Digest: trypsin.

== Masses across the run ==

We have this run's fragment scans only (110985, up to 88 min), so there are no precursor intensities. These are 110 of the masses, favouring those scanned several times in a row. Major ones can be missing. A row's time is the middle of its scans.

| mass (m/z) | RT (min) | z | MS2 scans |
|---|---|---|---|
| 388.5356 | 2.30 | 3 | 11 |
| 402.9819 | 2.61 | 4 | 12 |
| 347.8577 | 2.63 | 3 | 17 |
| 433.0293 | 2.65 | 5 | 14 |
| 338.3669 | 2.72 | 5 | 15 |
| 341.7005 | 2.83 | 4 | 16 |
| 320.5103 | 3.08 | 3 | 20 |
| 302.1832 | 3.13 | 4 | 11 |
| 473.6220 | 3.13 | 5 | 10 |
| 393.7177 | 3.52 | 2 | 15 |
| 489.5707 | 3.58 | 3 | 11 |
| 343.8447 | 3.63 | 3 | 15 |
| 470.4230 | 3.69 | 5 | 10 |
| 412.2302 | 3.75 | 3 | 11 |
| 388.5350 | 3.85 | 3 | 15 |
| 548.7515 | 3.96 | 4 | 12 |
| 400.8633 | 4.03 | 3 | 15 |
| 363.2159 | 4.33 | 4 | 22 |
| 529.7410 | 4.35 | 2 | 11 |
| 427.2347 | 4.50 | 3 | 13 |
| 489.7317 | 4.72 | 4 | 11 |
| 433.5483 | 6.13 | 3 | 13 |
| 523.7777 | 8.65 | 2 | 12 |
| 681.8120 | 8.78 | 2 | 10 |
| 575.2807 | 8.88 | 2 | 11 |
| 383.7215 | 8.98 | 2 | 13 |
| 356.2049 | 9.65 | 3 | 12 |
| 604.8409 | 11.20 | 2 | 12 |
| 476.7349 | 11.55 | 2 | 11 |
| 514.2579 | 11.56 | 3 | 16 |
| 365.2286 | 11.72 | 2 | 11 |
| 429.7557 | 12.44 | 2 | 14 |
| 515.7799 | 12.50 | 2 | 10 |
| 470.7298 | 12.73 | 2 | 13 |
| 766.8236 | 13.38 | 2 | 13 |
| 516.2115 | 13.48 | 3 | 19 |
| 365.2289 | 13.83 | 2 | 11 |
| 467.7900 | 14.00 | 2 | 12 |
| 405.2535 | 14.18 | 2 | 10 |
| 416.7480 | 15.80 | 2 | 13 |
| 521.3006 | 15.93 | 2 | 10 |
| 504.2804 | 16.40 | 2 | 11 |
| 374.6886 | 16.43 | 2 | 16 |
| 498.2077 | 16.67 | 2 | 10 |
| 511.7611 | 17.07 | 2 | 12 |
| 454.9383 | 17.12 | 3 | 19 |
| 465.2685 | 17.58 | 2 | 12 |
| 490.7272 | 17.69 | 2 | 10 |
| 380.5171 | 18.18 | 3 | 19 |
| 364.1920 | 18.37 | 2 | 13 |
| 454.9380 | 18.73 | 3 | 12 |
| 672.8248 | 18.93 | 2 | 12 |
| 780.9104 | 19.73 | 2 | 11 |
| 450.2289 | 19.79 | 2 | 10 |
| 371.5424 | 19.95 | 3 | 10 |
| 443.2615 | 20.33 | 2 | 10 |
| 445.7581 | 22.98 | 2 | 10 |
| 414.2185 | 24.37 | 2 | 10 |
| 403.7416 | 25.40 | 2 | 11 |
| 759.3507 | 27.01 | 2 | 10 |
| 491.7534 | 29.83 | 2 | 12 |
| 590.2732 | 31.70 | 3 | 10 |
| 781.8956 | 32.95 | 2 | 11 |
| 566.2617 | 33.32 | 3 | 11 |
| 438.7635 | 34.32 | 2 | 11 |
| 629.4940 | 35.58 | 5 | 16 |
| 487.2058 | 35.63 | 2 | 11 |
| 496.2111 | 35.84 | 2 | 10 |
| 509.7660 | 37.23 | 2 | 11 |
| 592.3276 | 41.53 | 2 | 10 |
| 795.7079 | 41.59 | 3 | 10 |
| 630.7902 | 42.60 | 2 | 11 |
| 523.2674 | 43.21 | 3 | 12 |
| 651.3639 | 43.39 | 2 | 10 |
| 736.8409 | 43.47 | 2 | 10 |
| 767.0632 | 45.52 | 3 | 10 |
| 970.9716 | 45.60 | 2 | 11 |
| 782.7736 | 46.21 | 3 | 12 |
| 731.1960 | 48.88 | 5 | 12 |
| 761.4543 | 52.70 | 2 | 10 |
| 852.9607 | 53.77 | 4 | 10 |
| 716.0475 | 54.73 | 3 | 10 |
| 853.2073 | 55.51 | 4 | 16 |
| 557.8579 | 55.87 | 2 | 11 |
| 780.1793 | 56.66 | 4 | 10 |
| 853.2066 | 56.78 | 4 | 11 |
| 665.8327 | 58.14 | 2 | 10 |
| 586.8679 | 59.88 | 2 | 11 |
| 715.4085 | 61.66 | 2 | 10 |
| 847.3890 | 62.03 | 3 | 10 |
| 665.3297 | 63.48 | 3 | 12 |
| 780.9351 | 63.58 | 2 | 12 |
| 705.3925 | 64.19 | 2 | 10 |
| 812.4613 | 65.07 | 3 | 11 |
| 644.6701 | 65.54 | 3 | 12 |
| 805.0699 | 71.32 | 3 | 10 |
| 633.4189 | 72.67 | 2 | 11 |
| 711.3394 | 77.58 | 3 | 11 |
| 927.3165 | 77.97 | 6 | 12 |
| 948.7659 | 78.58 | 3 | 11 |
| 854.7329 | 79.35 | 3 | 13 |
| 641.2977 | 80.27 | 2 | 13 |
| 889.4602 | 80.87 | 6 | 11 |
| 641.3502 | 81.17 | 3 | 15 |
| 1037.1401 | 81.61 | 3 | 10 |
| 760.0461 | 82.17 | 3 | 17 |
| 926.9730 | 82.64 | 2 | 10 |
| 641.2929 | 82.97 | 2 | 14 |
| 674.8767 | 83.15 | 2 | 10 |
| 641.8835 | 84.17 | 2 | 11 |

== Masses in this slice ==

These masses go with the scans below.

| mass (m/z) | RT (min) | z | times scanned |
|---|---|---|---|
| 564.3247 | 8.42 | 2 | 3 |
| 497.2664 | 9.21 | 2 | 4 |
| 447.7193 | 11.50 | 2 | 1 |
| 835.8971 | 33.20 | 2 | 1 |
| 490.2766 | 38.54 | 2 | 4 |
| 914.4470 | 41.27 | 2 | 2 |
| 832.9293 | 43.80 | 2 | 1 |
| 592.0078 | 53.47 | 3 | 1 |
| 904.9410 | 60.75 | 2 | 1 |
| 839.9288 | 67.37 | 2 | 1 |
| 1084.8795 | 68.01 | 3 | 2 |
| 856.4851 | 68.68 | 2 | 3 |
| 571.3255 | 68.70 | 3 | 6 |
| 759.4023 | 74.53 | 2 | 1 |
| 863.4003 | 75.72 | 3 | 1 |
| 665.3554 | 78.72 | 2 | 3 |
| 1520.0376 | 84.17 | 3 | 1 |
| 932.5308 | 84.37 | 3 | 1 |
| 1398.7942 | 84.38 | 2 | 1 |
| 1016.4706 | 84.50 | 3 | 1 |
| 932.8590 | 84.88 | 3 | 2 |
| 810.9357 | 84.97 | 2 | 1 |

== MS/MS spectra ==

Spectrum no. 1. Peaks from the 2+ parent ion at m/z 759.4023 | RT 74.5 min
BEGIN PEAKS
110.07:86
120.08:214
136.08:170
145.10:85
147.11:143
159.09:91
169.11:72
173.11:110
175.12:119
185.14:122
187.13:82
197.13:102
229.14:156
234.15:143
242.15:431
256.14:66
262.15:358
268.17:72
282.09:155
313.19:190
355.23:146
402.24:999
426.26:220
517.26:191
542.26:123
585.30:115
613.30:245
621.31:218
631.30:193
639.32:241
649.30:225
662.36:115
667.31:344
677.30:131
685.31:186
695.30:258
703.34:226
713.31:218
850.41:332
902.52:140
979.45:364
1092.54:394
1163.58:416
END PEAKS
Best match: AGLLALEFWDPASK (confidence 99%)
Fragment ions:
BEGIN PEAKS
110.07:86 [?]
120.08:214 [immonium F]
136.08:170 [?]
145.10:85 [?]
147.11:143 [y1]
159.09:91 [immonium W]
169.11:72 [?]
173.11:110 [?]
175.12:119 [?]
185.14:122 [?]
187.13:82 [?]
197.13:102 [?]
229.14:156 [?]
234.15:143 [y2]
242.15:431 [b3]
256.14:66 [?]
262.15:358 [?]
268.17:72 [?]
282.09:155 [?]
313.19:190 [?]
355.23:146 [b4]
402.24:999 [y4]
426.26:220 [?]
517.26:191 [y5]
542.26:123 [?]
585.30:115 [?]
613.30:245 [?]
621.31:218 [?]
631.30:193 [?]
639.32:241 [?]
649.30:225 [?]
662.36:115 [?]
667.31:344 [?]
677.30:131 [?]
685.31:186 [?]
695.30:258 [?]
703.34:226 [y6]
713.31:218 [?]
850.41:332 [y7]
902.52:140 [?]
979.45:364 [y8]
1092.54:394 [y9]
1163.58:416 [y10]
END PEAKS

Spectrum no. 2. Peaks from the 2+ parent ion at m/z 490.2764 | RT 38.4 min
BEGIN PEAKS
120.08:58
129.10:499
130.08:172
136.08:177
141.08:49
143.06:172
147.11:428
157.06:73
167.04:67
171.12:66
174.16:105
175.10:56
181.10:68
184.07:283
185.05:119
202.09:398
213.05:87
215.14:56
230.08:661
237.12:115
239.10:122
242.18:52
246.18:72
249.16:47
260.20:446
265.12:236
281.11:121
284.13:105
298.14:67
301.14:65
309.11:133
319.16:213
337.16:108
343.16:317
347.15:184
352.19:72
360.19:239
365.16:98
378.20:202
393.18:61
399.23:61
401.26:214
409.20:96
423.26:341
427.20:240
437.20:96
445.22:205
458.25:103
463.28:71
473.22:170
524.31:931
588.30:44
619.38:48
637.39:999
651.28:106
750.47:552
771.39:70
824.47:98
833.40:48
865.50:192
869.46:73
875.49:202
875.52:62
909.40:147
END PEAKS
Best match: NDLITYLK (confidence 99%)
Fragment ions:
BEGIN PEAKS
120.08:58 [?]
129.10:499 [y1-18]
130.08:172 [?]
136.08:177 [immonium Y]
141.08:49 [?]
143.06:172 [?]
147.11:428 [y1]
157.06:73 [?]
167.04:67 [?]
171.12:66 [?]
174.16:105 [?]
175.10:56 [?]
181.10:68 [?]
184.07:283 [?]
185.05:119 [?]
202.09:398 [?]
213.05:87 [b2-17]
215.14:56 [int(IT)]
230.08:661 [b2]
237.12:115 [int(TY-28)]
239.10:122 [?]
242.18:52 [y2-18]
246.18:72 [?]
249.16:47 [?]
260.20:446 [y2]
265.12:236 [int(TY)]
281.11:121 [?]
284.13:105 [?]
298.14:67 [?]
301.14:65 [?]
309.11:133 [?]
319.16:213 [?]
337.16:108 [?]
343.16:317 [b3]
347.15:184 [?]
352.19:72 [?]
360.19:239 [int(ITY-18)]
365.16:98 [?]
378.20:202 [int(ITY)]
393.18:61 [?]
399.23:61 [?]
401.26:214 [?]
409.20:96 [?]
423.26:341 [y3]
427.20:240 [?]
437.20:96 [?]
445.22:205 [?]
458.25:103 [?]
463.28:71 [?]
473.22:170 [?]
524.31:931 [y4]
588.30:44 [?]
619.38:48 [y5-18]
637.39:999 [y5]
651.28:106 [?]
750.47:552 [y6]
771.39:70 [?]
824.47:98 [?]
833.40:48 [?]
865.50:192 [y7]
869.46:73 [?]
875.49:202 [?]
875.52:62 [?]
909.40:147 [?]
END PEAKS

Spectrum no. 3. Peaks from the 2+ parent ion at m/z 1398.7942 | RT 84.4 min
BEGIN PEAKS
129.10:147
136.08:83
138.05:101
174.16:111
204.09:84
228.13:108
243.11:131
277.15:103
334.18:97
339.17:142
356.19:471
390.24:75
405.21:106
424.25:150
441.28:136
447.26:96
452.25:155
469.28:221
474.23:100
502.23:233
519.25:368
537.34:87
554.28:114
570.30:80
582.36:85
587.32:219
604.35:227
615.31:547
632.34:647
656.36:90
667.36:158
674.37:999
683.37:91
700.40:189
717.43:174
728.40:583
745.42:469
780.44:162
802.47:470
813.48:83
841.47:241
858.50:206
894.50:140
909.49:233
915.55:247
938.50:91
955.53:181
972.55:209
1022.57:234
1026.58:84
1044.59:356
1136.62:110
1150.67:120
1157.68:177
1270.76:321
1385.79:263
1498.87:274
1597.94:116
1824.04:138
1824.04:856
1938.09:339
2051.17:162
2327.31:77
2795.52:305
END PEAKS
Best match: INAGLYILNPEVIDLIELKPTSIEK picked at isotope +1 (confidence 98%)
Fragment ions:
BEGIN PEAKS
129.10:147 [y1-18]
136.08:83 [immonium Y]
138.05:101 [?]
174.16:111 [?]
204.09:84 [?]
228.13:108 [b2]
243.11:131 [int(NAG)]
277.15:103 [int(LY)]
334.18:97 [int(GLY)]
339.17:142 [b4-17]
356.19:471 [b4]
390.24:75 [int(LYI)]
405.21:106 [int(AGLY)]
424.25:150 [?]
441.28:136 [?]
447.26:96 [int(GLYI)]
452.25:155 [b5-17]
469.28:221 [b5]
474.23:100 [?]
502.23:233 [?]
519.25:368 [?]
537.34:87 [?]
554.28:114 [int(PEVID)]
570.30:80 [?]
582.36:85 [?]
587.32:219 [?]
604.35:227 [a6]
615.31:547 [b6-17]
632.34:647 [b6]
656.36:90 [y6-18]
667.36:158 [?]
674.37:999 [y6]
683.37:91 [?]
700.40:189 [?]
717.43:174 [a7]
728.40:583 [b7-17]
745.42:469 [b7]
780.44:162 [?]
802.47:470 [y7]
813.48:83 [?]
841.47:241 [?]
858.50:206 [?]
894.50:140 [?]
909.49:233 [?]
915.55:247 [y8]
938.50:91 [?]
955.53:181 [b9-17]
972.55:209 [b9]
1022.57:234 [?]
1026.58:84 [y9-18]
1044.59:356 [y9]
1136.62:110 [?]
1150.67:120 [?]
1157.68:177 [y10]
1270.76:321 [y11]
1385.79:263 [y12]
1498.87:274 [y13]
1597.94:116 [y14]
1824.04:138 [y16]
1824.04:856 [?]
1938.09:339 [y17]
2051.17:162 [y18]
2327.31:77 [y20]
2795.52:305 [?]
END PEAKS

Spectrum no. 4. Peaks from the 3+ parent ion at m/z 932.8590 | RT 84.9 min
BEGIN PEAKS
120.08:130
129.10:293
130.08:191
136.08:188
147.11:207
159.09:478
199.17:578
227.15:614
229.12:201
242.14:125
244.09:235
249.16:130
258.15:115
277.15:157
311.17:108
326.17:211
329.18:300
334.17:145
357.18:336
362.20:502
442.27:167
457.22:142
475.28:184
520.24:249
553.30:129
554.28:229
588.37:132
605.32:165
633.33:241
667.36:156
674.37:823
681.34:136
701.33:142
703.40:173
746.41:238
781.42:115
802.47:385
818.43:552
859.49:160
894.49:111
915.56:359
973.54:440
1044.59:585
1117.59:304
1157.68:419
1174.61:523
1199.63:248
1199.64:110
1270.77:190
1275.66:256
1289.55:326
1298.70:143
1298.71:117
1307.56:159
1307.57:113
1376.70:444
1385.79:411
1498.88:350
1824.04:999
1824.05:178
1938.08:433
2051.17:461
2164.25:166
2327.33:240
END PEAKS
Best match: IN[+0.9840]AGLYILNPEVIDLIELKPTSIEK (confidence 98%)
Fragment ions:
BEGIN PEAKS
120.08:130 [?]
129.10:293 [?]
130.08:191 [?]
136.08:188 [immonium Y]
147.11:207 [y1]
159.09:478 [?]
199.17:578 [?]
227.15:614 [?]
229.12:201 [b2]
242.14:125 [?]
244.09:235 [int(N[+0.9840]AG)]
249.16:130 [?]
258.15:115 [y2-18]
277.15:157 [?]
311.17:108 [?]
326.17:211 [int(PEV)]
329.18:300 [a4]
334.17:145 [int(GLY)]
357.18:336 [b4]
362.20:502 [?]
442.27:167 [?]
457.22:142 [?]
475.28:184 [?]
520.24:249 [?]
553.30:129 [?]
554.28:229 [int(PEVID)]
588.37:132 [?]
605.32:165 [?]
633.33:241 [b6]
667.36:156 [?]
674.37:823 [y6]
681.34:136 [?]
701.33:142 [?]
703.40:173 [?]
746.41:238 [b7]
781.42:115 [?]
802.47:385 [y7]
818.43:552 [?]
859.49:160 [b8]
894.49:111 [?]
915.56:359 [y8]
973.54:440 [b9]
1044.59:585 [y9]
1117.59:304 [?]
1157.68:419 [y10]
1174.61:523 [?]
1199.63:248 [b11]
1199.64:110 [?]
1270.77:190 [y11]
1275.66:256 [?]
1289.55:326 [?]
1298.70:143 [b12]
1298.71:117 [?]
1307.56:159 [?]
1307.57:113 [?]
1376.70:444 [?]
1385.79:411 [y12]
1498.88:350 [y13]
1824.04:999 [y16]
1824.05:178 [?]
1938.08:433 [y17]
2051.17:461 [y18]
2164.25:166 [y19]
2327.33:240 [y20]
END PEAKS

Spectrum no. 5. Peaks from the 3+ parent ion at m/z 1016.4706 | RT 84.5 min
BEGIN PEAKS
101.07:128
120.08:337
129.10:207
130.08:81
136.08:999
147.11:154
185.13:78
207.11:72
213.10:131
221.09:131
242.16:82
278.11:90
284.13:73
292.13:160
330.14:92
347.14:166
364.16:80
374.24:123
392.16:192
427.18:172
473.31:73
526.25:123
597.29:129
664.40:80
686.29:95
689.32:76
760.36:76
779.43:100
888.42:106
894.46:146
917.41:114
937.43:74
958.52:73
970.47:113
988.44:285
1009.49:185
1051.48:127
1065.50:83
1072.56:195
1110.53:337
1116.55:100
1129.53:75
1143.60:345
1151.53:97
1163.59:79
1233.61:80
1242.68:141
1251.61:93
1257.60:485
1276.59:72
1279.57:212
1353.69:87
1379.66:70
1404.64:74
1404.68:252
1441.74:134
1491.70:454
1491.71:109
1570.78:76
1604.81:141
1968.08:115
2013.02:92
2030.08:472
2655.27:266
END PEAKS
Best match: YGGNPDVDVAYQYLSFFTDDDEFLKK picked at isotope +1 (confidence 99%)
Fragment ions:
BEGIN PEAKS
101.07:128 [immonium Q]
120.08:337 [immonium F]
129.10:207 [?]
130.08:81 [?]
136.08:999 [immonium Y]
147.11:154 [y1]
185.13:78 [?]
207.11:72 [?]
213.10:131 [?]
221.09:131 [b2]
242.16:82 [?]
278.11:90 [b3]
284.13:73 [?]
292.13:160 [int(YQ)]
330.14:92 [?]
347.14:166 [?]
364.16:80 [?]
374.24:123 [?]
392.16:192 [b4]
427.18:172 [int(PDVD)]
473.31:73 [?]
526.25:123 [int(PDVDV)]
597.29:129 [int(PDVDVA)]
664.40:80 [y5]
686.29:95 [b7-17]
689.32:76 [?]
760.36:76 [?]
779.43:100 [y6]
888.42:106 [?]
894.46:146 [y7]
917.41:114 [b9]
937.43:74 [?]
958.52:73 [?]
970.47:113 [?]
988.44:285 [b10]
1009.49:185 [y8]
1051.48:127 [?]
1065.50:83 [y17^2]
1072.56:195 [?]
1110.53:337 [y9]
1116.55:100 [?]
1129.53:75 [?]
1143.60:345 [?]
1151.53:97 [?]
1163.59:79 [?]
1233.61:80 [?]
1242.68:141 [?]
1251.61:93 [?]
1257.60:485 [y10]
1276.59:72 [?]
1279.57:212 [b12]
1353.69:87 [?]
1379.66:70 [?]
1404.64:74 [y24-18^2]
1404.68:252 [y11]
1441.74:134 [?]
1491.70:454 [y12]
1491.71:109 [?]
1570.78:76 [?]
1604.81:141 [y13]
1968.08:115 [?]
2013.02:92 [?]
2030.08:472 [?]
2655.27:266 [y22]
END PEAKS

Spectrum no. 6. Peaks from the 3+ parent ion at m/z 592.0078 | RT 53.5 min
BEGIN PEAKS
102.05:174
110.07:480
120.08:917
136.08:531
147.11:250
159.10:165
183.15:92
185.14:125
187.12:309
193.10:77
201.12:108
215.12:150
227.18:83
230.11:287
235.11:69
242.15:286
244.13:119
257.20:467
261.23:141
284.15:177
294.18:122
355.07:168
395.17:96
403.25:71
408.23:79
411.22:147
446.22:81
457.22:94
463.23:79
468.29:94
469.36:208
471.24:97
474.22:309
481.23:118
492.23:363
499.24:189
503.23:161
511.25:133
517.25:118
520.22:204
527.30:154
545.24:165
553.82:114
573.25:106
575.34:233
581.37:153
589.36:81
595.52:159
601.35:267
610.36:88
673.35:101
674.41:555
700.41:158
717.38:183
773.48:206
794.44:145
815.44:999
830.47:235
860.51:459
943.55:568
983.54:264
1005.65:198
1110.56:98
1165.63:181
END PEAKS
Best match: FRVPTVDVSVVDLTVK (confidence 99%)
Fragment ions:
BEGIN PEAKS
102.05:174 [?]
110.07:480 [?]
120.08:917 [immonium F]
136.08:531 [?]
147.11:250 [y1]
159.10:165 [?]
183.15:92 [?]
185.14:125 [?]
187.12:309 [?]
193.10:77 [?]
201.12:108 [?]
215.12:150 [?]
227.18:83 [?]
230.11:287 [?]
235.11:69 [?]
242.15:286 [?]
244.13:119 [?]
257.20:467 [?]
261.23:141 [?]
284.15:177 [?]
294.18:122 [?]
355.07:168 [?]
395.17:96 [?]
403.25:71 [b3]
408.23:79 [b7^2]
411.22:147 [?]
446.22:81 [?]
457.22:94 [?]
463.23:79 [?]
468.29:94 [?]
469.36:208 [?]
471.24:97 [?]
474.22:309 [?]
481.23:118 [?]
492.23:363 [?]
499.24:189 [?]
503.23:161 [?]
511.25:133 [?]
517.25:118 [?]
520.22:204 [?]
527.30:154 [?]
545.24:165 [?]
553.82:114 [?]
573.25:106 [?]
575.34:233 [y5]
581.37:153 [?]
589.36:81 [?]
595.52:159 [?]
601.35:267 [b5]
610.36:88 [?]
673.35:101 [?]
674.41:555 [y6]
700.41:158 [b6]
717.38:183 [?]
773.48:206 [y7]
794.44:145 [?]
815.44:999 [b7]
830.47:235 [?]
860.51:459 [y8]
943.55:568 [?]
983.54:264 [b9-18]
1005.65:198 [?]
1110.56:98 [?]
1165.63:181 [?]
END PEAKS

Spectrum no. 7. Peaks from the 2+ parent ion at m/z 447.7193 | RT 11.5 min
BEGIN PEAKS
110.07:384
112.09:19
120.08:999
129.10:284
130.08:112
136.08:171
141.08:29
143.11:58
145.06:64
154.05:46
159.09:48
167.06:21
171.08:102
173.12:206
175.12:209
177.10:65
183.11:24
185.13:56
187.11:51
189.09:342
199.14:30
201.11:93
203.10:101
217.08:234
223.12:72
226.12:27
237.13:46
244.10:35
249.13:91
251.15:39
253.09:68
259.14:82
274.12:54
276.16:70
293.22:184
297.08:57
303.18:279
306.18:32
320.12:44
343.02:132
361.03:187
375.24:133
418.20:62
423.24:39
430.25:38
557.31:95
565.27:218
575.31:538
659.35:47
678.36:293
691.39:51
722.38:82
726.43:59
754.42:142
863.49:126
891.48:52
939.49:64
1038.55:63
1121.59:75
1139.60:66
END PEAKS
Best match: SELFDQR (confidence 98%)
Fragment ions:
BEGIN PEAKS
110.07:384 [?]
112.09:19 [immonium R-17]
120.08:999 [immonium F]
129.10:284 [?]
130.08:112 [?]
136.08:171 [?]
141.08:29 [?]
143.11:58 [?]
145.06:64 [?]
154.05:46 [?]
159.09:48 [?]
167.06:21 [?]
171.08:102 [?]
173.12:206 [?]
175.12:209 [y1]
177.10:65 [?]
183.11:24 [?]
185.13:56 [?]
187.11:51 [?]
189.09:342 [a2]
199.14:30 [?]
201.11:93 [?]
203.10:101 [?]
217.08:234 [b2]
223.12:72 [?]
226.12:27 [?]
237.13:46 [?]
244.10:35 [?]
249.13:91 [?]
251.15:39 [?]
253.09:68 [?]
259.14:82 [?]
274.12:54 [?]
276.16:70 [?]
293.22:184 [?]
297.08:57 [?]
303.18:279 [y2]
306.18:32 [?]
320.12:44 [?]
343.02:132 [?]
361.03:187 [?]
375.24:133 [?]
418.20:62 [y3]
423.24:39 [?]
430.25:38 [?]
557.31:95 [?]
565.27:218 [y4]
575.31:538 [?]
659.35:47 [?]
678.36:293 [y5]
691.39:51 [?]
722.38:82 [?]
726.43:59 [?]
754.42:142 [?]
863.49:126 [?]
891.48:52 [?]
939.49:64 [?]
1038.55:63 [?]
1121.59:75 [?]
1139.60:66 [?]
END PEAKS

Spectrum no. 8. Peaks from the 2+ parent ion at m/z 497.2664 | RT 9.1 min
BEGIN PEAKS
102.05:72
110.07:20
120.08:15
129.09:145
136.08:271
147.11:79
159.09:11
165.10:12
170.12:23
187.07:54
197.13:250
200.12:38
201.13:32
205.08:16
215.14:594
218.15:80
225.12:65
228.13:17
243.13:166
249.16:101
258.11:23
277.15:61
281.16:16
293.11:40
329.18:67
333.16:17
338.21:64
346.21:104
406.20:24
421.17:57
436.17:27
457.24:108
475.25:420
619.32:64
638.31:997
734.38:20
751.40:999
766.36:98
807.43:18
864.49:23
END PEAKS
Best match: EILYEQAK (confidence 99%)
Fragment ions:
BEGIN PEAKS
102.05:72 [a1]
110.07:20 [?]
120.08:15 [?]
129.09:145 [?]
136.08:271 [immonium Y]
147.11:79 [?]
159.09:11 [?]
165.10:12 [?]
170.12:23 [?]
187.07:54 [?]
197.13:250 [?]
200.12:38 [?]
201.13:32 [?]
205.08:16 [?]
215.14:594 [a2]
218.15:80 [y2]
225.12:65 [b2-18]
228.13:17 [?]
243.13:166 [b2]
249.16:101 [int(LY-28)]
258.11:23 [int(EQ)]
277.15:61 [int(LY)]
281.16:16 [?]
293.11:40 [int(YE)]
329.18:67 [y3-17]
333.16:17 [?]
338.21:64 [b3-18]
346.21:104 [y3]
406.20:24 [int(LYE)]
421.17:57 [int(YEQ)]
436.17:27 [?]
457.24:108 [y4-18]
475.25:420 [y4]
619.32:64 [?]
638.31:997 [y5]
734.38:20 [y6-17]
751.40:999 [y6]
766.36:98 [?]
807.43:18 [?]
864.49:23 [y7]
END PEAKS

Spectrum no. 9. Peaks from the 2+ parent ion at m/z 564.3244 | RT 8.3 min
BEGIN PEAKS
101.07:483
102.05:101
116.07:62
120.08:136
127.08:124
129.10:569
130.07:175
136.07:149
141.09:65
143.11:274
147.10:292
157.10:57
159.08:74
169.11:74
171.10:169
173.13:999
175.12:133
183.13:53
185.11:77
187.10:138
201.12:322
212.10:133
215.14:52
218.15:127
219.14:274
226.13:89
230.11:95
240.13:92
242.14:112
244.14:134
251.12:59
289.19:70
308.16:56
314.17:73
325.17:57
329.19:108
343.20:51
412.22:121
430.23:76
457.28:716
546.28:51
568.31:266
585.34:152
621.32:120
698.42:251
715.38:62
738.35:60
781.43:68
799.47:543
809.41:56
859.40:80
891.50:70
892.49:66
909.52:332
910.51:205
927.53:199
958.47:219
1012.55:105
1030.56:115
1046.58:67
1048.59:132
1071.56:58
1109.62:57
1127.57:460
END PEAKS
Best match: SLQTIQPAAAK (confidence 99%)
Fragment ions:
BEGIN PEAKS
101.07:483 [immonium Q]
102.05:101 [?]
116.07:62 [?]
120.08:136 [?]
127.08:124 [?]
129.10:569 [?]
130.07:175 [?]
136.07:149 [?]
141.09:65 [?]
143.11:274 [?]
147.10:292 [?]
157.10:57 [?]
159.08:74 [?]
169.11:74 [?]
171.10:169 [?]
173.13:999 [a2]
175.12:133 [?]
183.13:53 [?]
185.11:77 [?]
187.10:138 [?]
201.12:322 [b2]
212.10:133 [?]
215.14:52 [int(TI)]
218.15:127 [y2]
219.14:274 [?]
226.13:89 [?]
230.11:95 [?]
240.13:92 [?]
242.14:112 [?]
244.14:134 [?]
251.12:59 [?]
289.19:70 [y3]
308.16:56 [?]
314.17:73 [?]
325.17:57 [?]
329.19:108 [b3]
343.20:51 [y4-17]
412.22:121 [b4-18]
430.23:76 [b4]
457.28:716 [y5]
546.28:51 [?]
568.31:266 [y6-17]
585.34:152 [y6]
621.32:120 [?]
698.42:251 [y7]
715.38:62 [?]
738.35:60 [?]
781.43:68 [?]
799.47:543 [y8]
809.41:56 [?]
859.40:80 [?]
891.50:70 [?]
892.49:66 [b9-18]
909.52:332 [y9-18]
910.51:205 [b9]
927.53:199 [y9]
958.47:219 [?]
1012.55:105 [?]
1030.56:115 [?]
1046.58:67 [?]
1048.59:132 [?]
1071.56:58 [?]
1109.62:57 [?]
1127.57:460 [?]
END PEAKS

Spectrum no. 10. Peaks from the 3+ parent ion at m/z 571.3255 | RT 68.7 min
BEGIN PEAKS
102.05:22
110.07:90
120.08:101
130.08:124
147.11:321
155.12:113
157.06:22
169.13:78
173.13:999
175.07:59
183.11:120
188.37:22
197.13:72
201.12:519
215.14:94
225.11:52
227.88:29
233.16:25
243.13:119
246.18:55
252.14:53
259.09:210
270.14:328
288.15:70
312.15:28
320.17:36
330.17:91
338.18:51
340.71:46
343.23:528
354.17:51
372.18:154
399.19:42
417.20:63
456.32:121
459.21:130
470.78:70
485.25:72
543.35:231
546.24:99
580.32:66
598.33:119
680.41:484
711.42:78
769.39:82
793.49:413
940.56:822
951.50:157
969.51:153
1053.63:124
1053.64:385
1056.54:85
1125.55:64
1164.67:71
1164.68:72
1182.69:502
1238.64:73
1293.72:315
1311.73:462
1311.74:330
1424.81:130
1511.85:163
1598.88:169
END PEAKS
Best match: ISSIEEIFLHSLPVK (confidence 99%)
Fragment ions:
BEGIN PEAKS
102.05:22 [immonium E]
110.07:90 [immonium H]
120.08:101 [immonium F]
130.08:124 [y1-17]
147.11:321 [?]
155.12:113 [?]
157.06:22 [?]
169.13:78 [int(PV-28)]
173.13:999 [a2]
175.07:59 [?]
183.11:120 [b2-18]
188.37:22 [?]
197.13:72 [int(PV)]
201.12:519 [b2]
215.14:94 [int(IE-28)]
225.11:52 [?]
227.88:29 [?]
233.16:25 [?]
243.13:119 [int(IE)]
246.18:55 [y2]
252.14:53 [?]
259.09:210 [int(EE)]
270.14:328 [b3-18]
288.15:70 [b3]
312.15:28 [?]
320.17:36 [int(LHS-18)]
330.17:91 [int(SIE)]
338.18:51 [int(LHS)]
340.71:46 [y6^2]
343.23:528 [y3]
354.17:51 [int(IEE-18)]
372.18:154 [int(IEE)]
399.19:42 [?]
417.20:63 [int(SSIE)]
456.32:121 [y4]
459.21:130 [int(SIEE)]
470.78:70 [y8^2]
485.25:72 [int(FLHS)]
543.35:231 [y5]
546.24:99 [?]
580.32:66 [?]
598.33:119 [?]
680.41:484 [y6]
711.42:78 [?]
769.39:82 [?]
793.49:413 [y7]
940.56:822 [y8]
951.50:157 [?]
969.51:153 [?]
1053.63:124 [?]
1053.64:385 [y9]
1056.54:85 [?]
1125.55:64 [?]
1164.67:71 [?]
1164.68:72 [y10-18]
1182.69:502 [y10]
1238.64:73 [b11-18]
1293.72:315 [y11-18]
1311.73:462 [y11]
1311.74:330 [?]
1424.81:130 [y12]
1511.85:163 [y13]
1598.88:169 [y14]
END PEAKS

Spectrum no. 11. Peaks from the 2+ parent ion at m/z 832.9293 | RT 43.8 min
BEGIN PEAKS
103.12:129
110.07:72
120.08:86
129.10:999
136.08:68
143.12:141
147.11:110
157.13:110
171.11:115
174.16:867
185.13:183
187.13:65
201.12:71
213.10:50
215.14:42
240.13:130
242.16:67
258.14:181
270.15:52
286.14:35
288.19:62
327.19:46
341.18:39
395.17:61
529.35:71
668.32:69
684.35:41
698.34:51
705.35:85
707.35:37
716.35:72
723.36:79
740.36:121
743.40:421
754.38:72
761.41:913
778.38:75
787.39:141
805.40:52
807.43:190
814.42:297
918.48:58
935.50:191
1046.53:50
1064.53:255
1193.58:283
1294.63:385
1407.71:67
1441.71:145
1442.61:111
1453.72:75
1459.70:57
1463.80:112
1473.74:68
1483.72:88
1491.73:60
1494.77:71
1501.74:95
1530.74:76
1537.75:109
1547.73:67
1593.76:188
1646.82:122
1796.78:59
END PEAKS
Best match: GISLTEEQYDQLIR (confidence 99%)
Fragment ions:
BEGIN PEAKS
103.12:129 [?]
110.07:72 [?]
120.08:86 [?]
129.10:999 [?]
136.08:68 [immonium Y]
143.12:141 [a2]
147.11:110 [?]
157.13:110 [?]
171.11:115 [b2]
174.16:867 [?]
185.13:183 [?]
187.13:65 [?]
201.12:71 [?]
213.10:50 [?]
215.14:42 [?]
240.13:130 [?]
242.16:67 [?]
258.14:181 [?]
270.15:52 [?]
286.14:35 [?]
288.19:62 [?]
327.19:46 [?]
341.18:39 [?]
395.17:61 [?]
529.35:71 [y4]
668.32:69 [?]
684.35:41 [?]
698.34:51 [?]
705.35:85 [?]
707.35:37 [?]
716.35:72 [?]
723.36:79 [?]
740.36:121 [?]
743.40:421 [?]
754.38:72 [?]
761.41:913 [?]
778.38:75 [?]
787.39:141 [?]
805.40:52 [?]
807.43:190 [y6]
814.42:297 [?]
918.48:58 [y7-17]
935.50:191 [y7]
1046.53:50 [y8-18]
1064.53:255 [y8]
1193.58:283 [y9]
1294.63:385 [y10]
1407.71:67 [y11]
1441.71:145 [?]
1442.61:111 [?]
1453.72:75 [?]
1459.70:57 [?]
1463.80:112 [?]
1473.74:68 [b13-17]
1483.72:88 [?]
1491.73:60 [?]
1494.77:71 [y12]
1501.74:95 [?]
1530.74:76 [?]
1537.75:109 [?]
1547.73:67 [?]
1593.76:188 [?]
1646.82:122 [?]
1796.78:59 [?]
END PEAKS

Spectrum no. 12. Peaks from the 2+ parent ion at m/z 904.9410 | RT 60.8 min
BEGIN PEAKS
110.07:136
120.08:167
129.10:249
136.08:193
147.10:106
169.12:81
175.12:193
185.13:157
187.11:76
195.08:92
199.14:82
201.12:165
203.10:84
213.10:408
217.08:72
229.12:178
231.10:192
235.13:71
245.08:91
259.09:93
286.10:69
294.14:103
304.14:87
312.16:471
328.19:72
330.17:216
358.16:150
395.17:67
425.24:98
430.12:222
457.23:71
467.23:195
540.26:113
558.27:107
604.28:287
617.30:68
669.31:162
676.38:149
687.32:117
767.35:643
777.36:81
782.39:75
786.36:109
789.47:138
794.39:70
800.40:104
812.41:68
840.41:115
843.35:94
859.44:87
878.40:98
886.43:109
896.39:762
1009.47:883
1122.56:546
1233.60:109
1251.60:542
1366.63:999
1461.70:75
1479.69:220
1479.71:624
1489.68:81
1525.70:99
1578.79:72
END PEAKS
Best match: ETVLDELLEYHYER (confidence 99%)
Fragment ions:
BEGIN PEAKS
110.07:136 [immonium H]
120.08:167 [?]
129.10:249 [?]
136.08:193 [immonium Y]
147.10:106 [?]
169.12:81 [?]
175.12:193 [y1]
185.13:157 [?]
187.11:76 [?]
195.08:92 [?]
199.14:82 [?]
201.12:165 [?]
203.10:84 [a2]
213.10:408 [?]
217.08:72 [?]
229.12:178 [?]
231.10:192 [b2]
235.13:71 [?]
245.08:91 [?]
259.09:93 [?]
286.10:69 [?]
294.14:103 [?]
304.14:87 [?]
312.16:471 [b3-18]
328.19:72 [int(VLD)]
330.17:216 [b3]
358.16:150 [int(LDE)]
395.17:67 [?]
425.24:98 [b4-18]
430.12:222 [?]
457.23:71 [int(VLDE)]
467.23:195 [y3]
540.26:113 [b5-18]
558.27:107 [b5]
604.28:287 [y4]
617.30:68 [y9-18^2]
669.31:162 [b6-18]
676.38:149 [?]
687.32:117 [b6]
767.35:643 [y5]
777.36:81 [?]
782.39:75 [b7-18]
786.36:109 [?]
789.47:138 [?]
794.39:70 [?]
800.40:104 [b7]
812.41:68 [?]
840.41:115 [?]
843.35:94 [?]
859.44:87 [?]
878.40:98 [?]
886.43:109 [?]
896.39:762 [y6]
1009.47:883 [y7]
1122.56:546 [y8]
1233.60:109 [y9-18]
1251.60:542 [y9]
1366.63:999 [y10]
1461.70:75 [y11-18]
1479.69:220 [?]
1479.71:624 [y11]
1489.68:81 [?]
1525.70:99 [?]
1578.79:72 [y12]
END PEAKS

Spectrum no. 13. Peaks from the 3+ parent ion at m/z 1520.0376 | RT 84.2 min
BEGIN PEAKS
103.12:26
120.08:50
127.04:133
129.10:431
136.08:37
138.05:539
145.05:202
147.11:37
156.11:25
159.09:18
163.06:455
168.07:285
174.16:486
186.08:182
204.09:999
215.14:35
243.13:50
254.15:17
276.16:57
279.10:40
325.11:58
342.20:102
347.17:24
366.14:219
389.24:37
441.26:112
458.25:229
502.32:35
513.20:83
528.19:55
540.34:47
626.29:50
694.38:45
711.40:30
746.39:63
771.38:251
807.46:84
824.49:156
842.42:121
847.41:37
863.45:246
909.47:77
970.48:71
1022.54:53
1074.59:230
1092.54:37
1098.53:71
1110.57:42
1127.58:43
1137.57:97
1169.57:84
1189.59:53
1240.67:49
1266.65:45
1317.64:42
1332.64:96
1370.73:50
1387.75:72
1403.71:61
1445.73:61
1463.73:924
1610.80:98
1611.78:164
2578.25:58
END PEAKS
Best match: DYYALQTFFNTPNEKDVYGIAWASN[+0.9840]WQYAQQAPTDPWR picked at isotope +2 (confidence 25%) / DYYALQTFFN[+0.9840]TPNEKDVYGIAWASNWQYAQQAPTDPWR picked at isotope +2 (confidence 25%) / DYYALQTFFNTPN[+0.9840]EKDVYGIAWASNWQYAQQAPTDPWR picked at isotope +2 (confidence 15%) / DYYALQTFFNTPNEKDVYGIAWASNWQYAQQAPTDPWR picked at isotope +3 (confidence 10%) / none of these (confidence 25%)
Deamidation and a 13C precursor both add about 1 Da.
Fragment ions (best match):
BEGIN PEAKS
103.12:26 [?]
120.08:50 [immonium F]
127.04:133 [?]
129.10:431 [?]
136.08:37 [immonium Y]
138.05:539 [?]
145.05:202 [?]
147.11:37 [?]
156.11:25 [?]
159.09:18 [immonium W]
163.06:455 [?]
168.07:285 [?]
174.16:486 [?]
186.08:182 [?]
204.09:999 [?]
215.14:35 [?]
243.13:50 [?]
254.15:17 [?]
276.16:57 [?]
279.10:40 [b2]
325.11:58 [?]
342.20:102 [?]
347.17:24 [?]
366.14:219 [?]
389.24:37 [?]
441.26:112 [?]
458.25:229 [y3]
502.32:35 [?]
513.20:83 [b4]
528.19:55 [?]
540.34:47 [?]
626.29:50 [b5]
694.38:45 [?]
711.40:30 [?]
746.39:63 [?]
771.38:251 [y6]
807.46:84 [?]
824.49:156 [?]
842.42:121 [y7]
847.41:37 [?]
863.45:246 [?]
909.47:77 [?]
970.48:71 [y8]
1022.54:53 [?]
1074.59:230 [?]
1092.54:37 [?]
1098.53:71 [y9]
1110.57:42 [?]
1127.58:43 [?]
1137.57:97 [?]
1169.57:84 [y10]
1189.59:53 [?]
1240.67:49 [?]
1266.65:45 [?]
1317.64:42 [?]
1332.64:96 [y11]
1370.73:50 [?]
1387.75:72 [?]
1403.71:61 [?]
1445.73:61 [?]
1463.73:924 [?]
1610.80:98 [?]
1611.78:164 [?]
2578.25:58 [?]
END PEAKS

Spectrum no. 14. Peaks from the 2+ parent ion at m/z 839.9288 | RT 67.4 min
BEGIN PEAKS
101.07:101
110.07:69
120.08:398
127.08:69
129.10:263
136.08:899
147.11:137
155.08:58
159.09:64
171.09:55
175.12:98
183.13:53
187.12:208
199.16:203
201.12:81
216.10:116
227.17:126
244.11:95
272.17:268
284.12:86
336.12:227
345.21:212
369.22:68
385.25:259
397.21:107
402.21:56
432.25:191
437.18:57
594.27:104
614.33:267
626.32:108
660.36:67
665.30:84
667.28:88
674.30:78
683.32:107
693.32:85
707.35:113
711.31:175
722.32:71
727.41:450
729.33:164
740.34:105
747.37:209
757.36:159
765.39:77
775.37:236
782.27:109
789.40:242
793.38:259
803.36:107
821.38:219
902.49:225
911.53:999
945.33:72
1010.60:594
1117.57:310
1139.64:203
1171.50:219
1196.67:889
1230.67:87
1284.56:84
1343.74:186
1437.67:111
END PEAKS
Best match: GDYFGEVALLNDLPR (confidence 99%)
Fragment ions:
BEGIN PEAKS
101.07:101 [?]
110.07:69 [?]
120.08:398 [immonium F]
127.08:69 [?]
129.10:263 [?]
136.08:899 [immonium Y]
147.11:137 [?]
155.08:58 [?]
159.09:64 [?]
171.09:55 [?]
175.12:98 [y1]
183.13:53 [?]
187.12:208 [?]
199.16:203 [?]
201.12:81 [?]
216.10:116 [?]
227.17:126 [int(LL)]
244.11:95 [?]
272.17:268 [y2]
284.12:86 [?]
336.12:227 [b3]
345.21:212 [?]
369.22:68 [?]
385.25:259 [?]
397.21:107 [?]
402.21:56 [?]
432.25:191 [?]
437.18:57 [?]
594.27:104 [?]
614.33:267 [y5]
626.32:108 [?]
660.36:67 [?]
665.30:84 [?]
667.28:88 [?]
674.30:78 [?]
683.32:107 [?]
693.32:85 [?]
707.35:113 [?]
711.31:175 [?]
722.32:71 [?]
727.41:450 [y6]
729.33:164 [?]
740.34:105 [?]
747.37:209 [?]
757.36:159 [?]
765.39:77 [?]
775.37:236 [?]
782.27:109 [?]
789.40:242 [?]
793.38:259 [?]
803.36:107 [?]
821.38:219 [?]
902.49:225 [?]
911.53:999 [y8]
945.33:72 [?]
1010.60:594 [y9]
1117.57:310 [?]
1139.64:203 [y10]
1171.50:219 [?]
1196.67:889 [y11]
1230.67:87 [?]
1284.56:84 [?]
1343.74:186 [y12]
1437.67:111 [?]
END PEAKS

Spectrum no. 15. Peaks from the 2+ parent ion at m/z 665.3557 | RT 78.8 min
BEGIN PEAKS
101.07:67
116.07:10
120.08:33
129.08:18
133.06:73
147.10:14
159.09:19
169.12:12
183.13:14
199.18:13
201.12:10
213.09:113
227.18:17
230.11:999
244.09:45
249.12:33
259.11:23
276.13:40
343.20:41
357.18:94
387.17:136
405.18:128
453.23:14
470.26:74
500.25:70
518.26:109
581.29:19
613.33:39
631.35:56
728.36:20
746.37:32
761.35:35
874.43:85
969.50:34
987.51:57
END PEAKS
Best match: EFQIIDQLLPN (confidence 99%)
Fragment ions:
BEGIN PEAKS
101.07:67 [immonium Q]
116.07:10 [?]
120.08:33 [immonium F]
129.08:18 [?]
133.06:73 [y1]
147.10:14 [?]
159.09:19 [?]
169.12:12 [?]
183.13:14 [?]
199.18:13 [int(II-28)]
201.12:10 [?]
213.09:113 [y2-17]
227.18:17 [int(II)]
230.11:999 [y2]
244.09:45 [int(DQ)]
249.12:33 [a2]
259.11:23 [b2-18]
276.13:40 [int(FQ)]
343.20:41 [y3]
357.18:94 [int(IDQ)]
387.17:136 [b3-18]
405.18:128 [b3]
453.23:14 [?]
470.26:74 [int(QIID)]
500.25:70 [b4-18]
518.26:109 [b4]
581.29:19 [?]
613.33:39 [b5-18]
631.35:56 [b5]
728.36:20 [b6-18]
746.37:32 [b6]
761.35:35 [?]
874.43:85 [b7]
969.50:34 [b8-18]
987.51:57 [b8]
END PEAKS

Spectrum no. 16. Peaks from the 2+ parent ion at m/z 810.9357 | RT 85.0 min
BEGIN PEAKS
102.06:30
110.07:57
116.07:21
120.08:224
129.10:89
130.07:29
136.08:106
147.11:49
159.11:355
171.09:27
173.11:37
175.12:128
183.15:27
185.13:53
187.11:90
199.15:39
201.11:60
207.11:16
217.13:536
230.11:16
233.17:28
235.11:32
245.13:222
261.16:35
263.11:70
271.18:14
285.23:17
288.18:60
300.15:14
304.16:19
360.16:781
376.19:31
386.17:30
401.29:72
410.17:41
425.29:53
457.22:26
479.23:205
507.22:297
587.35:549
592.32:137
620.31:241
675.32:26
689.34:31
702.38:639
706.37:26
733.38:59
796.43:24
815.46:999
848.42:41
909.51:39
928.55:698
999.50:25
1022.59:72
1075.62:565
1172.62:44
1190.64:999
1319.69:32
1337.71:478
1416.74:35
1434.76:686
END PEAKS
Best match: SVPFDFLIDGELLR (confidence 99%)
Fragment ions:
BEGIN PEAKS
102.06:30 [immonium E]
110.07:57 [?]
116.07:21 [?]
120.08:224 [immonium F]
129.10:89 [?]
130.07:29 [?]
136.08:106 [?]
147.11:49 [?]
159.11:355 [a2]
171.09:27 [?]
173.11:37 [?]
175.12:128 [y1]
183.15:27 [?]
185.13:53 [?]
187.11:90 [b2]
199.15:39 [?]
201.11:60 [?]
207.11:16 [?]
217.13:536 [int(PF-28)]
230.11:16 [?]
233.17:28 [int(FL-28)]
235.11:32 [?]
245.13:222 [int(PF)]
261.16:35 [int(FL)]
263.11:70 [?]
271.18:14 [y2-17]
285.23:17 [?]
288.18:60 [?]
300.15:14 [int(GEL)]
304.16:19 [?]
360.16:781 [int(PFD)]
376.19:31 [int(DFL)]
386.17:30 [?]
401.29:72 [y3]
410.17:41 [int(FDF)]
425.29:53 [?]
457.22:26 [?]
479.23:205 [?]
507.22:297 [int(PFDF)]
587.35:549 [y5]
592.32:137 [?]
620.31:241 [int(PFDFL)]
675.32:26 [b6-18]
689.34:31 [?]
702.38:639 [y6]
706.37:26 [?]
733.38:59 [?]
796.43:24 [?]
815.46:999 [y7]
848.42:41 [?]
909.51:39 [?]
928.55:698 [y8]
999.50:25 [?]
1022.59:72 [?]
1075.62:565 [y9]
1172.62:44 [y10-18]
1190.64:999 [y10]
1319.69:32 [y11-18]
1337.71:478 [y11]
1416.74:35 [y12-18]
1434.76:686 [y12]
END PEAKS

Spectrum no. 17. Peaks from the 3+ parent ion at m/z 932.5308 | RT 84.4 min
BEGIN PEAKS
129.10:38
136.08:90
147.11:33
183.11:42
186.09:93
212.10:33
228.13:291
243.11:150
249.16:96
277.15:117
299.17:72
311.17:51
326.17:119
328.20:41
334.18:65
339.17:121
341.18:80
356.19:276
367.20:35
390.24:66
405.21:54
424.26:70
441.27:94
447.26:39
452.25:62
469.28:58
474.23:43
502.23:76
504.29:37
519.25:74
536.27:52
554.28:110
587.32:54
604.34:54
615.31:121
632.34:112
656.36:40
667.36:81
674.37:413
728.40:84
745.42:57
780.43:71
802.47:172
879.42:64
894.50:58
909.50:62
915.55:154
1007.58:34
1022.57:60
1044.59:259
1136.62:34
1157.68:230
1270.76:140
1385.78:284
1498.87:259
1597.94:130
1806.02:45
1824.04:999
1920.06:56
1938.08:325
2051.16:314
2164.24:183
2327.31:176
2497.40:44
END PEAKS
Compared with scan 4, this peptide measures about 0.98 Da lighter. Shared peaks include scan 4's y11, y12, y13, y16, y17, y18, y19 and y20. Shifted by that mass: that scan's b2 to 228.13, b4 to 356.19, b6 to 632.34, b7 to 745.42.
Best match: INAGLYILNPEVIDLIELKPTSIEK (confidence 99%)
Fragment ions:
BEGIN PEAKS
129.10:38 [?]
136.08:90 [immonium Y]
147.11:33 [y1]
183.11:42 [?]
186.09:93 [int(NA)]
212.10:33 [int(NP)]
228.13:291 [b2]
243.11:150 [int(NAG)]
249.16:96 [int(LY-28)]
277.15:117 [int(LY)]
299.17:72 [b3]
311.17:51 [?]
326.17:119 [int(PEV)]
328.20:41 [a4]
334.18:65 [int(GLY)]
339.17:121 [b4-17]
341.18:80 [?]
356.19:276 [b4]
367.20:35 [?]
390.24:66 [int(LYI)]
405.21:54 [int(AGLY)]
424.26:70 [?]
441.27:94 [int(VIDL)]
447.26:39 [int(GLYI)]
452.25:62 [b5-17]
469.28:58 [b5]
474.23:43 [?]
502.23:76 [?]
504.29:37 [?]
519.25:74 [?]
536.27:52 [?]
554.28:110 [int(PEVID)]
587.32:54 [?]
604.34:54 [a6]
615.31:121 [b6-17]
632.34:112 [b6]
656.36:40 [y6-18]
667.36:81 [?]
674.37:413 [y6]
728.40:84 [b7-17]
745.42:57 [b7]
780.43:71 [?]
802.47:172 [y7]
879.42:64 [?]
894.50:58 [?]
909.50:62 [?]
915.55:154 [y8]
1007.58:34 [?]
1022.57:60 [?]
1044.59:259 [y9]
1136.62:34 [?]
1157.68:230 [y10]
1270.76:140 [y11]
1385.78:284 [y12]
1498.87:259 [y13]
1597.94:130 [y14]
1806.02:45 [y16-18]
1824.04:999 [y16]
1920.06:56 [y17-18]
1938.08:325 [y17]
2051.16:314 [y18]
2164.24:183 [y19]
2327.31:176 [y20]
2497.40:44 [y22]
END PEAKS

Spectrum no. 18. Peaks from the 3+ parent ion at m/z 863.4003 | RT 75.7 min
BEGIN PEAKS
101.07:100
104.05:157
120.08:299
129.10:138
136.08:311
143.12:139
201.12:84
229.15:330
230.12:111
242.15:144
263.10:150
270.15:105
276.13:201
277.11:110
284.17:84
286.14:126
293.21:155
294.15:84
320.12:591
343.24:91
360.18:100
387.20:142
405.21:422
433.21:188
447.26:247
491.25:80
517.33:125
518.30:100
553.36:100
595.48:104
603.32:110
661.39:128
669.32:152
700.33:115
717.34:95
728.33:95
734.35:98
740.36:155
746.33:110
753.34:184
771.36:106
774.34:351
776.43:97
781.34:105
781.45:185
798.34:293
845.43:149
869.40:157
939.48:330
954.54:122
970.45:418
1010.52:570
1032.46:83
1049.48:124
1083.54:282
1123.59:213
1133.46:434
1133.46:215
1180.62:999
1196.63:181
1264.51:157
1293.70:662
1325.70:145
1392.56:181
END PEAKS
Best match: M[+15.9949]VHN[+0.9840]GIEYGDMQLITEAYDIMK (confidence 80%) / none of these (confidence 20%)
Fragment ions:
BEGIN PEAKS
101.07:100 [immonium Q]
104.05:157 [immonium M]
120.08:299 [?]
129.10:138 [y1-18]
136.08:311 [immonium Y]
143.12:139 [?]
201.12:84 [?]
229.15:330 [?]
230.12:111 [?]
242.15:144 [?]
263.10:150 [?]
270.15:105 [?]
276.13:201 [?]
277.11:110 [?]
284.17:84 [?]
286.14:126 [int(N[+0.9840]GI)]
293.21:155 [?]
294.15:84 [?]
320.12:591 [?]
343.24:91 [?]
360.18:100 [?]
387.20:142 [?]
405.21:422 [?]
433.21:188 [?]
447.26:247 [?]
491.25:80 [?]
517.33:125 [?]
518.30:100 [?]
553.36:100 [?]
595.48:104 [?]
603.32:110 [?]
661.39:128 [?]
669.32:152 [?]
700.33:115 [?]
717.34:95 [?]
728.33:95 [?]
734.35:98 [b7-64]
740.36:155 [y6]
746.33:110 [?]
753.34:184 [?]
771.36:106 [?]
774.34:351 [?]
776.43:97 [?]
781.34:105 [?]
781.45:185 [?]
798.34:293 [b7]
845.43:149 [?]
869.40:157 [y7]
939.48:330 [?]
954.54:122 [?]
970.45:418 [y8]
1010.52:570 [?]
1032.46:83 [?]
1049.48:124 [?]
1083.54:282 [y9]
1123.59:213 [?]
1133.46:434 [b10]
1133.46:215 [?]
1180.62:999 [?]
1196.63:181 [y10]
1264.51:157 [b11]
1293.70:662 [?]
1325.70:145 [?]
1392.56:181 [b12]
END PEAKS

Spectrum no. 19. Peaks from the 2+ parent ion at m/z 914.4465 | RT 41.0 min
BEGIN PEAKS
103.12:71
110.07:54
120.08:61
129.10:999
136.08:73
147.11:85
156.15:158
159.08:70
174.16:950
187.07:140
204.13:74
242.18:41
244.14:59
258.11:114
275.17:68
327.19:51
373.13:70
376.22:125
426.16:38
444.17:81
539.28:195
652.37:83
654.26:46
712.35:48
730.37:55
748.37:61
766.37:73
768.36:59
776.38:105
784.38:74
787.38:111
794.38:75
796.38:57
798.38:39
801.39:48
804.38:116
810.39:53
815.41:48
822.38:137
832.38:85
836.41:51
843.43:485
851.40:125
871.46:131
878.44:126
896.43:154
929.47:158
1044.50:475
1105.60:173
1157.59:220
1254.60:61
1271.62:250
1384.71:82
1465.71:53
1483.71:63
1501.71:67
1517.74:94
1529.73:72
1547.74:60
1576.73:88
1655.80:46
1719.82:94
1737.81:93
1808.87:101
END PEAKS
Best match: GEADALNLDGGYIYTAGK (confidence 90%)
Fragment ions:
BEGIN PEAKS
103.12:71 [?]
110.07:54 [?]
120.08:61 [?]
129.10:999 [y1-18]
136.08:73 [immonium Y]
147.11:85 [y1]
156.15:158 [?]
159.08:70 [?]
174.16:950 [?]
187.07:140 [b2]
204.13:74 [y2]
242.18:41 [?]
244.14:59 [?]
258.11:114 [b3]
275.17:68 [y3]
327.19:51 [?]
373.13:70 [b4]
376.22:125 [y4]
426.16:38 [b5-18]
444.17:81 [b5]
539.28:195 [y5]
652.37:83 [y6]
654.26:46 [?]
712.35:48 [?]
730.37:55 [?]
748.37:61 [?]
766.37:73 [b8-18]
768.36:59 [?]
776.38:105 [?]
784.38:74 [b8]
787.38:111 [?]
794.38:75 [?]
796.38:57 [?]
798.38:39 [?]
801.39:48 [?]
804.38:116 [?]
810.39:53 [?]
815.41:48 [?]
822.38:137 [?]
832.38:85 [?]
836.41:51 [?]
843.43:485 [?]
851.40:125 [?]
871.46:131 [?]
878.44:126 [?]
896.43:154 [?]
929.47:158 [y9]
1044.50:475 [y10]
1105.60:173 [?]
1157.59:220 [y11]
1254.60:61 [y12-17]
1271.62:250 [y12]
1384.71:82 [y13]
1465.71:53 [?]
1483.71:63 [?]
1501.71:67 [?]
1517.74:94 [?]
1529.73:72 [?]
1547.74:60 [?]
1576.73:88 [?]
1655.80:46 [?]
1719.82:94 [?]
1737.81:93 [?]
1808.87:101 [?]
END PEAKS

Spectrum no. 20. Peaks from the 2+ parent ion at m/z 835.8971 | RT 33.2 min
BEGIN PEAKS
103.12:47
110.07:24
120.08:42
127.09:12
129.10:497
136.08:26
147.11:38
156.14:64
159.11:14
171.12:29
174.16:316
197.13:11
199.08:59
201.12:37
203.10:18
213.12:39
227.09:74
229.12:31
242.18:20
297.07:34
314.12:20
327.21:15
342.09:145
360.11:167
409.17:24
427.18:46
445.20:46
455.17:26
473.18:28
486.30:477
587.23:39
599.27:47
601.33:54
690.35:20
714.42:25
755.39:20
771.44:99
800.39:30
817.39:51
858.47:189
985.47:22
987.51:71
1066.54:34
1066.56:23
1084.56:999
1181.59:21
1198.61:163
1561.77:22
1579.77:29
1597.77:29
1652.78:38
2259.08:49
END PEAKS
Best match: no peptide assigned

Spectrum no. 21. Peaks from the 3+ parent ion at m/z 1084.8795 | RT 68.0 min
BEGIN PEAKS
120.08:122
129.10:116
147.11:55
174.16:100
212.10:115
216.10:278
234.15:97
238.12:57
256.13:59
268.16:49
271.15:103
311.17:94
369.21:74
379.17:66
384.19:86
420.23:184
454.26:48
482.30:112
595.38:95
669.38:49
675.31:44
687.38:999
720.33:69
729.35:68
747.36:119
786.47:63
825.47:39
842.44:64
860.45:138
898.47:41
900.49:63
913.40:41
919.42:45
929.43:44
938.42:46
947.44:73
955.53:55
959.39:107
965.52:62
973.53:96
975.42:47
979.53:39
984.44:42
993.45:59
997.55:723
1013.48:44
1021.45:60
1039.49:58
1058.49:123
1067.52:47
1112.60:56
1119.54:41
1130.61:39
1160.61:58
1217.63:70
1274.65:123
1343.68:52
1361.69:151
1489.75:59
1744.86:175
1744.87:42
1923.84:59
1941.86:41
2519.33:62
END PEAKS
Best match: SQYPGTLIITEGTFPSAQSGGYPNVPGIWSK (confidence 99%)
Fragment ions:
BEGIN PEAKS
120.08:122 [immonium F]
129.10:116 [?]
147.11:55 [y1]
174.16:100 [?]
212.10:115 [int(PN)]
216.10:278 [b2]
234.15:97 [y2]
238.12:57 [int(PGT-18)]
256.13:59 [int(PGT)]
268.16:49 [int(PGI)]
271.15:103 [?]
311.17:94 [int(PNV)]
369.21:74 [int(PGTL)]
379.17:66 [b3]
384.19:86 [int(PSAQ)]
420.23:184 [y3]
454.26:48 [?]
482.30:112 [int(PGTLI)]
595.38:95 [int(PGTLII)]
669.38:49 [y6-18]
675.31:44 [?]
687.38:999 [y6]
720.33:69 [?]
729.35:68 [b7-18]
747.36:119 [b7]
786.47:63 [?]
825.47:39 [?]
842.44:64 [b8-18]
860.45:138 [b8]
898.47:41 [?]
900.49:63 [y8]
913.40:41 [?]
919.42:45 [?]
929.43:44 [?]
938.42:46 [?]
947.44:73 [?]
955.53:55 [b9-18]
959.39:107 [?]
965.52:62 [?]
973.53:96 [b9]
975.42:47 [?]
979.53:39 [y9-18]
984.44:42 [?]
993.45:59 [?]
997.55:723 [y9]
1013.48:44 [?]
1021.45:60 [?]
1039.49:58 [?]
1058.49:123 [?]
1067.52:47 [?]
1112.60:56 [?]
1119.54:41 [?]
1130.61:39 [?]
1160.61:58 [y10]
1217.63:70 [y11]
1274.65:123 [y12]
1343.68:52 [b13-18]
1361.69:151 [b13]
1489.75:59 [y14]
1744.86:175 [y17]
1744.87:42 [?]
1923.84:59 [?]
1941.86:41 [?]
2519.33:62 [?]
END PEAKS

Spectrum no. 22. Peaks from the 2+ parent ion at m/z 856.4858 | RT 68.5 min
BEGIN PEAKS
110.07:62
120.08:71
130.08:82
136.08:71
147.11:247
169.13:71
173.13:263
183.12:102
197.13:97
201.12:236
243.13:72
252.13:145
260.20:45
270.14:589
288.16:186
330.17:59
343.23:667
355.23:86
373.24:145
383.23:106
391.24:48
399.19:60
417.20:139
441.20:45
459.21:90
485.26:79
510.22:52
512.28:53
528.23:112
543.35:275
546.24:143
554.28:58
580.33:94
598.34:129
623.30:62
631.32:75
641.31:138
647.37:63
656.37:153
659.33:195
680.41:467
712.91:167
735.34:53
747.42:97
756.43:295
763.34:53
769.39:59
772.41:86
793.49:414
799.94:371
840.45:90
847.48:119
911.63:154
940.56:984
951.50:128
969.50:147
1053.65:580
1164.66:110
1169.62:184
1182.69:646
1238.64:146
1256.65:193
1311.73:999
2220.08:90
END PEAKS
The same neutral mass as scan 10, in a different charge state and at about the same time. Recurring here: scan 10's y3, y5, y6, y7, y8, y9, y10 and y11.
Best match: ISSIEEIFLHSLPVK (confidence 99%)
Fragment ions:
BEGIN PEAKS
110.07:62 [immonium H]
120.08:71 [immonium F]
130.08:82 [y1-17]
136.08:71 [?]
147.11:247 [y1]
169.13:71 [?]
173.13:263 [a2]
183.12:102 [?]
197.13:97 [int(PV)]
201.12:236 [b2]
243.13:72 [int(IE)]
252.13:145 [?]
260.20:45 [?]
270.14:589 [b3-18]
288.16:186 [b3]
330.17:59 [int(SIE)]
343.23:667 [y3]
355.23:86 [?]
373.24:145 [?]
383.23:106 [b4-18]
391.24:48 [?]
399.19:60 [?]
417.20:139 [int(SSIE)]
441.20:45 [?]
459.21:90 [int(SIEE)]
485.26:79 [int(IEEI)]
510.22:52 [?]
512.28:53 [b5-18]
528.23:112 [?]
543.35:275 [y5]
546.24:143 [?]
554.28:58 [?]
580.33:94 [?]
598.34:129 [?]
623.30:62 [?]
631.32:75 [?]
641.31:138 [b6-18]
647.37:63 [y11-18^2]
656.37:153 [y11^2]
659.33:195 [b6]
680.41:467 [y6]
712.91:167 [y12^2]
735.34:53 [?]
747.42:97 [y13-18^2]
756.43:295 [y13^2]
763.34:53 [?]
769.39:59 [?]
772.41:86 [b7]
793.49:414 [y7]
799.94:371 [y14^2]
840.45:90 [?]
847.48:119 [prec-18^2]
911.63:154 [?]
940.56:984 [y8]
951.50:128 [?]
969.50:147 [?]
1053.65:580 [y9]
1164.66:110 [?]
1169.62:184 [b10]
1182.69:646 [y10]
1238.64:146 [b11-18]
1256.65:193 [b11]
1311.73:999 [y11]
2220.08:90 [?]
END PEAKS

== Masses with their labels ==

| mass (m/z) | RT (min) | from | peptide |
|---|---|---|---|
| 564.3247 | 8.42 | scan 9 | SLQTIQPAAAK |
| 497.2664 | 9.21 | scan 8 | EILYEQAK |
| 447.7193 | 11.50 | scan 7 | SELFDQR |
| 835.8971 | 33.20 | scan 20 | unlabelled |
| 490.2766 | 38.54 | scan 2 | NDLITYLK |
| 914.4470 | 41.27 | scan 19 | GEADALNLDGGYIYTAGK |
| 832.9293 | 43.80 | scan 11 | GISLTEEQYDQLIR |
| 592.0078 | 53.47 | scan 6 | FRVPTVDVSVVDLTVK |
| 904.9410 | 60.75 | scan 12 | ETVLDELLEYHYER |
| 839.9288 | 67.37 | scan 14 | GDYFGEVALLNDLPR |
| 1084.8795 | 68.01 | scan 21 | SQYPGTLIITEGTFPSAQSGGYPNVPGIWSK |
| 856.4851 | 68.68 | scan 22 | ISSIEEIFLHSLPVK |
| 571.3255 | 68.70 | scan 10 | ISSIEEIFLHSLPVK |
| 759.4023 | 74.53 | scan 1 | AGLLALEFWDPASK |
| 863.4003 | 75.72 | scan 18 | M[+15.9949]VHN[+0.9840]GIEYGDMQLITEAYDIMK (uncertain) |
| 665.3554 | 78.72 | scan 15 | EFQIIDQLLPN |
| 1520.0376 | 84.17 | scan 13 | DYYALQTFFNTPNEKDVYGIAWASN[+0.9840]WQYAQQAPTDPWR picked at isotope +2 (only a guess) |
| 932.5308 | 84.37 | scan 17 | INAGLYILNPEVIDLIELKPTSIEK |
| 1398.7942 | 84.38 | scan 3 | INAGLYILNPEVIDLIELKPTSIEK picked at isotope +1 |
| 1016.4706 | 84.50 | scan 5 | YGGNPDVDVAYQYLSFFTDDDEFLKK picked at isotope +1 |
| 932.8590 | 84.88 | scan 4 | IN[+0.9840]AGLYILNPEVIDLIELKPTSIEK |
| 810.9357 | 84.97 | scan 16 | SVPFDFLIDGELLR |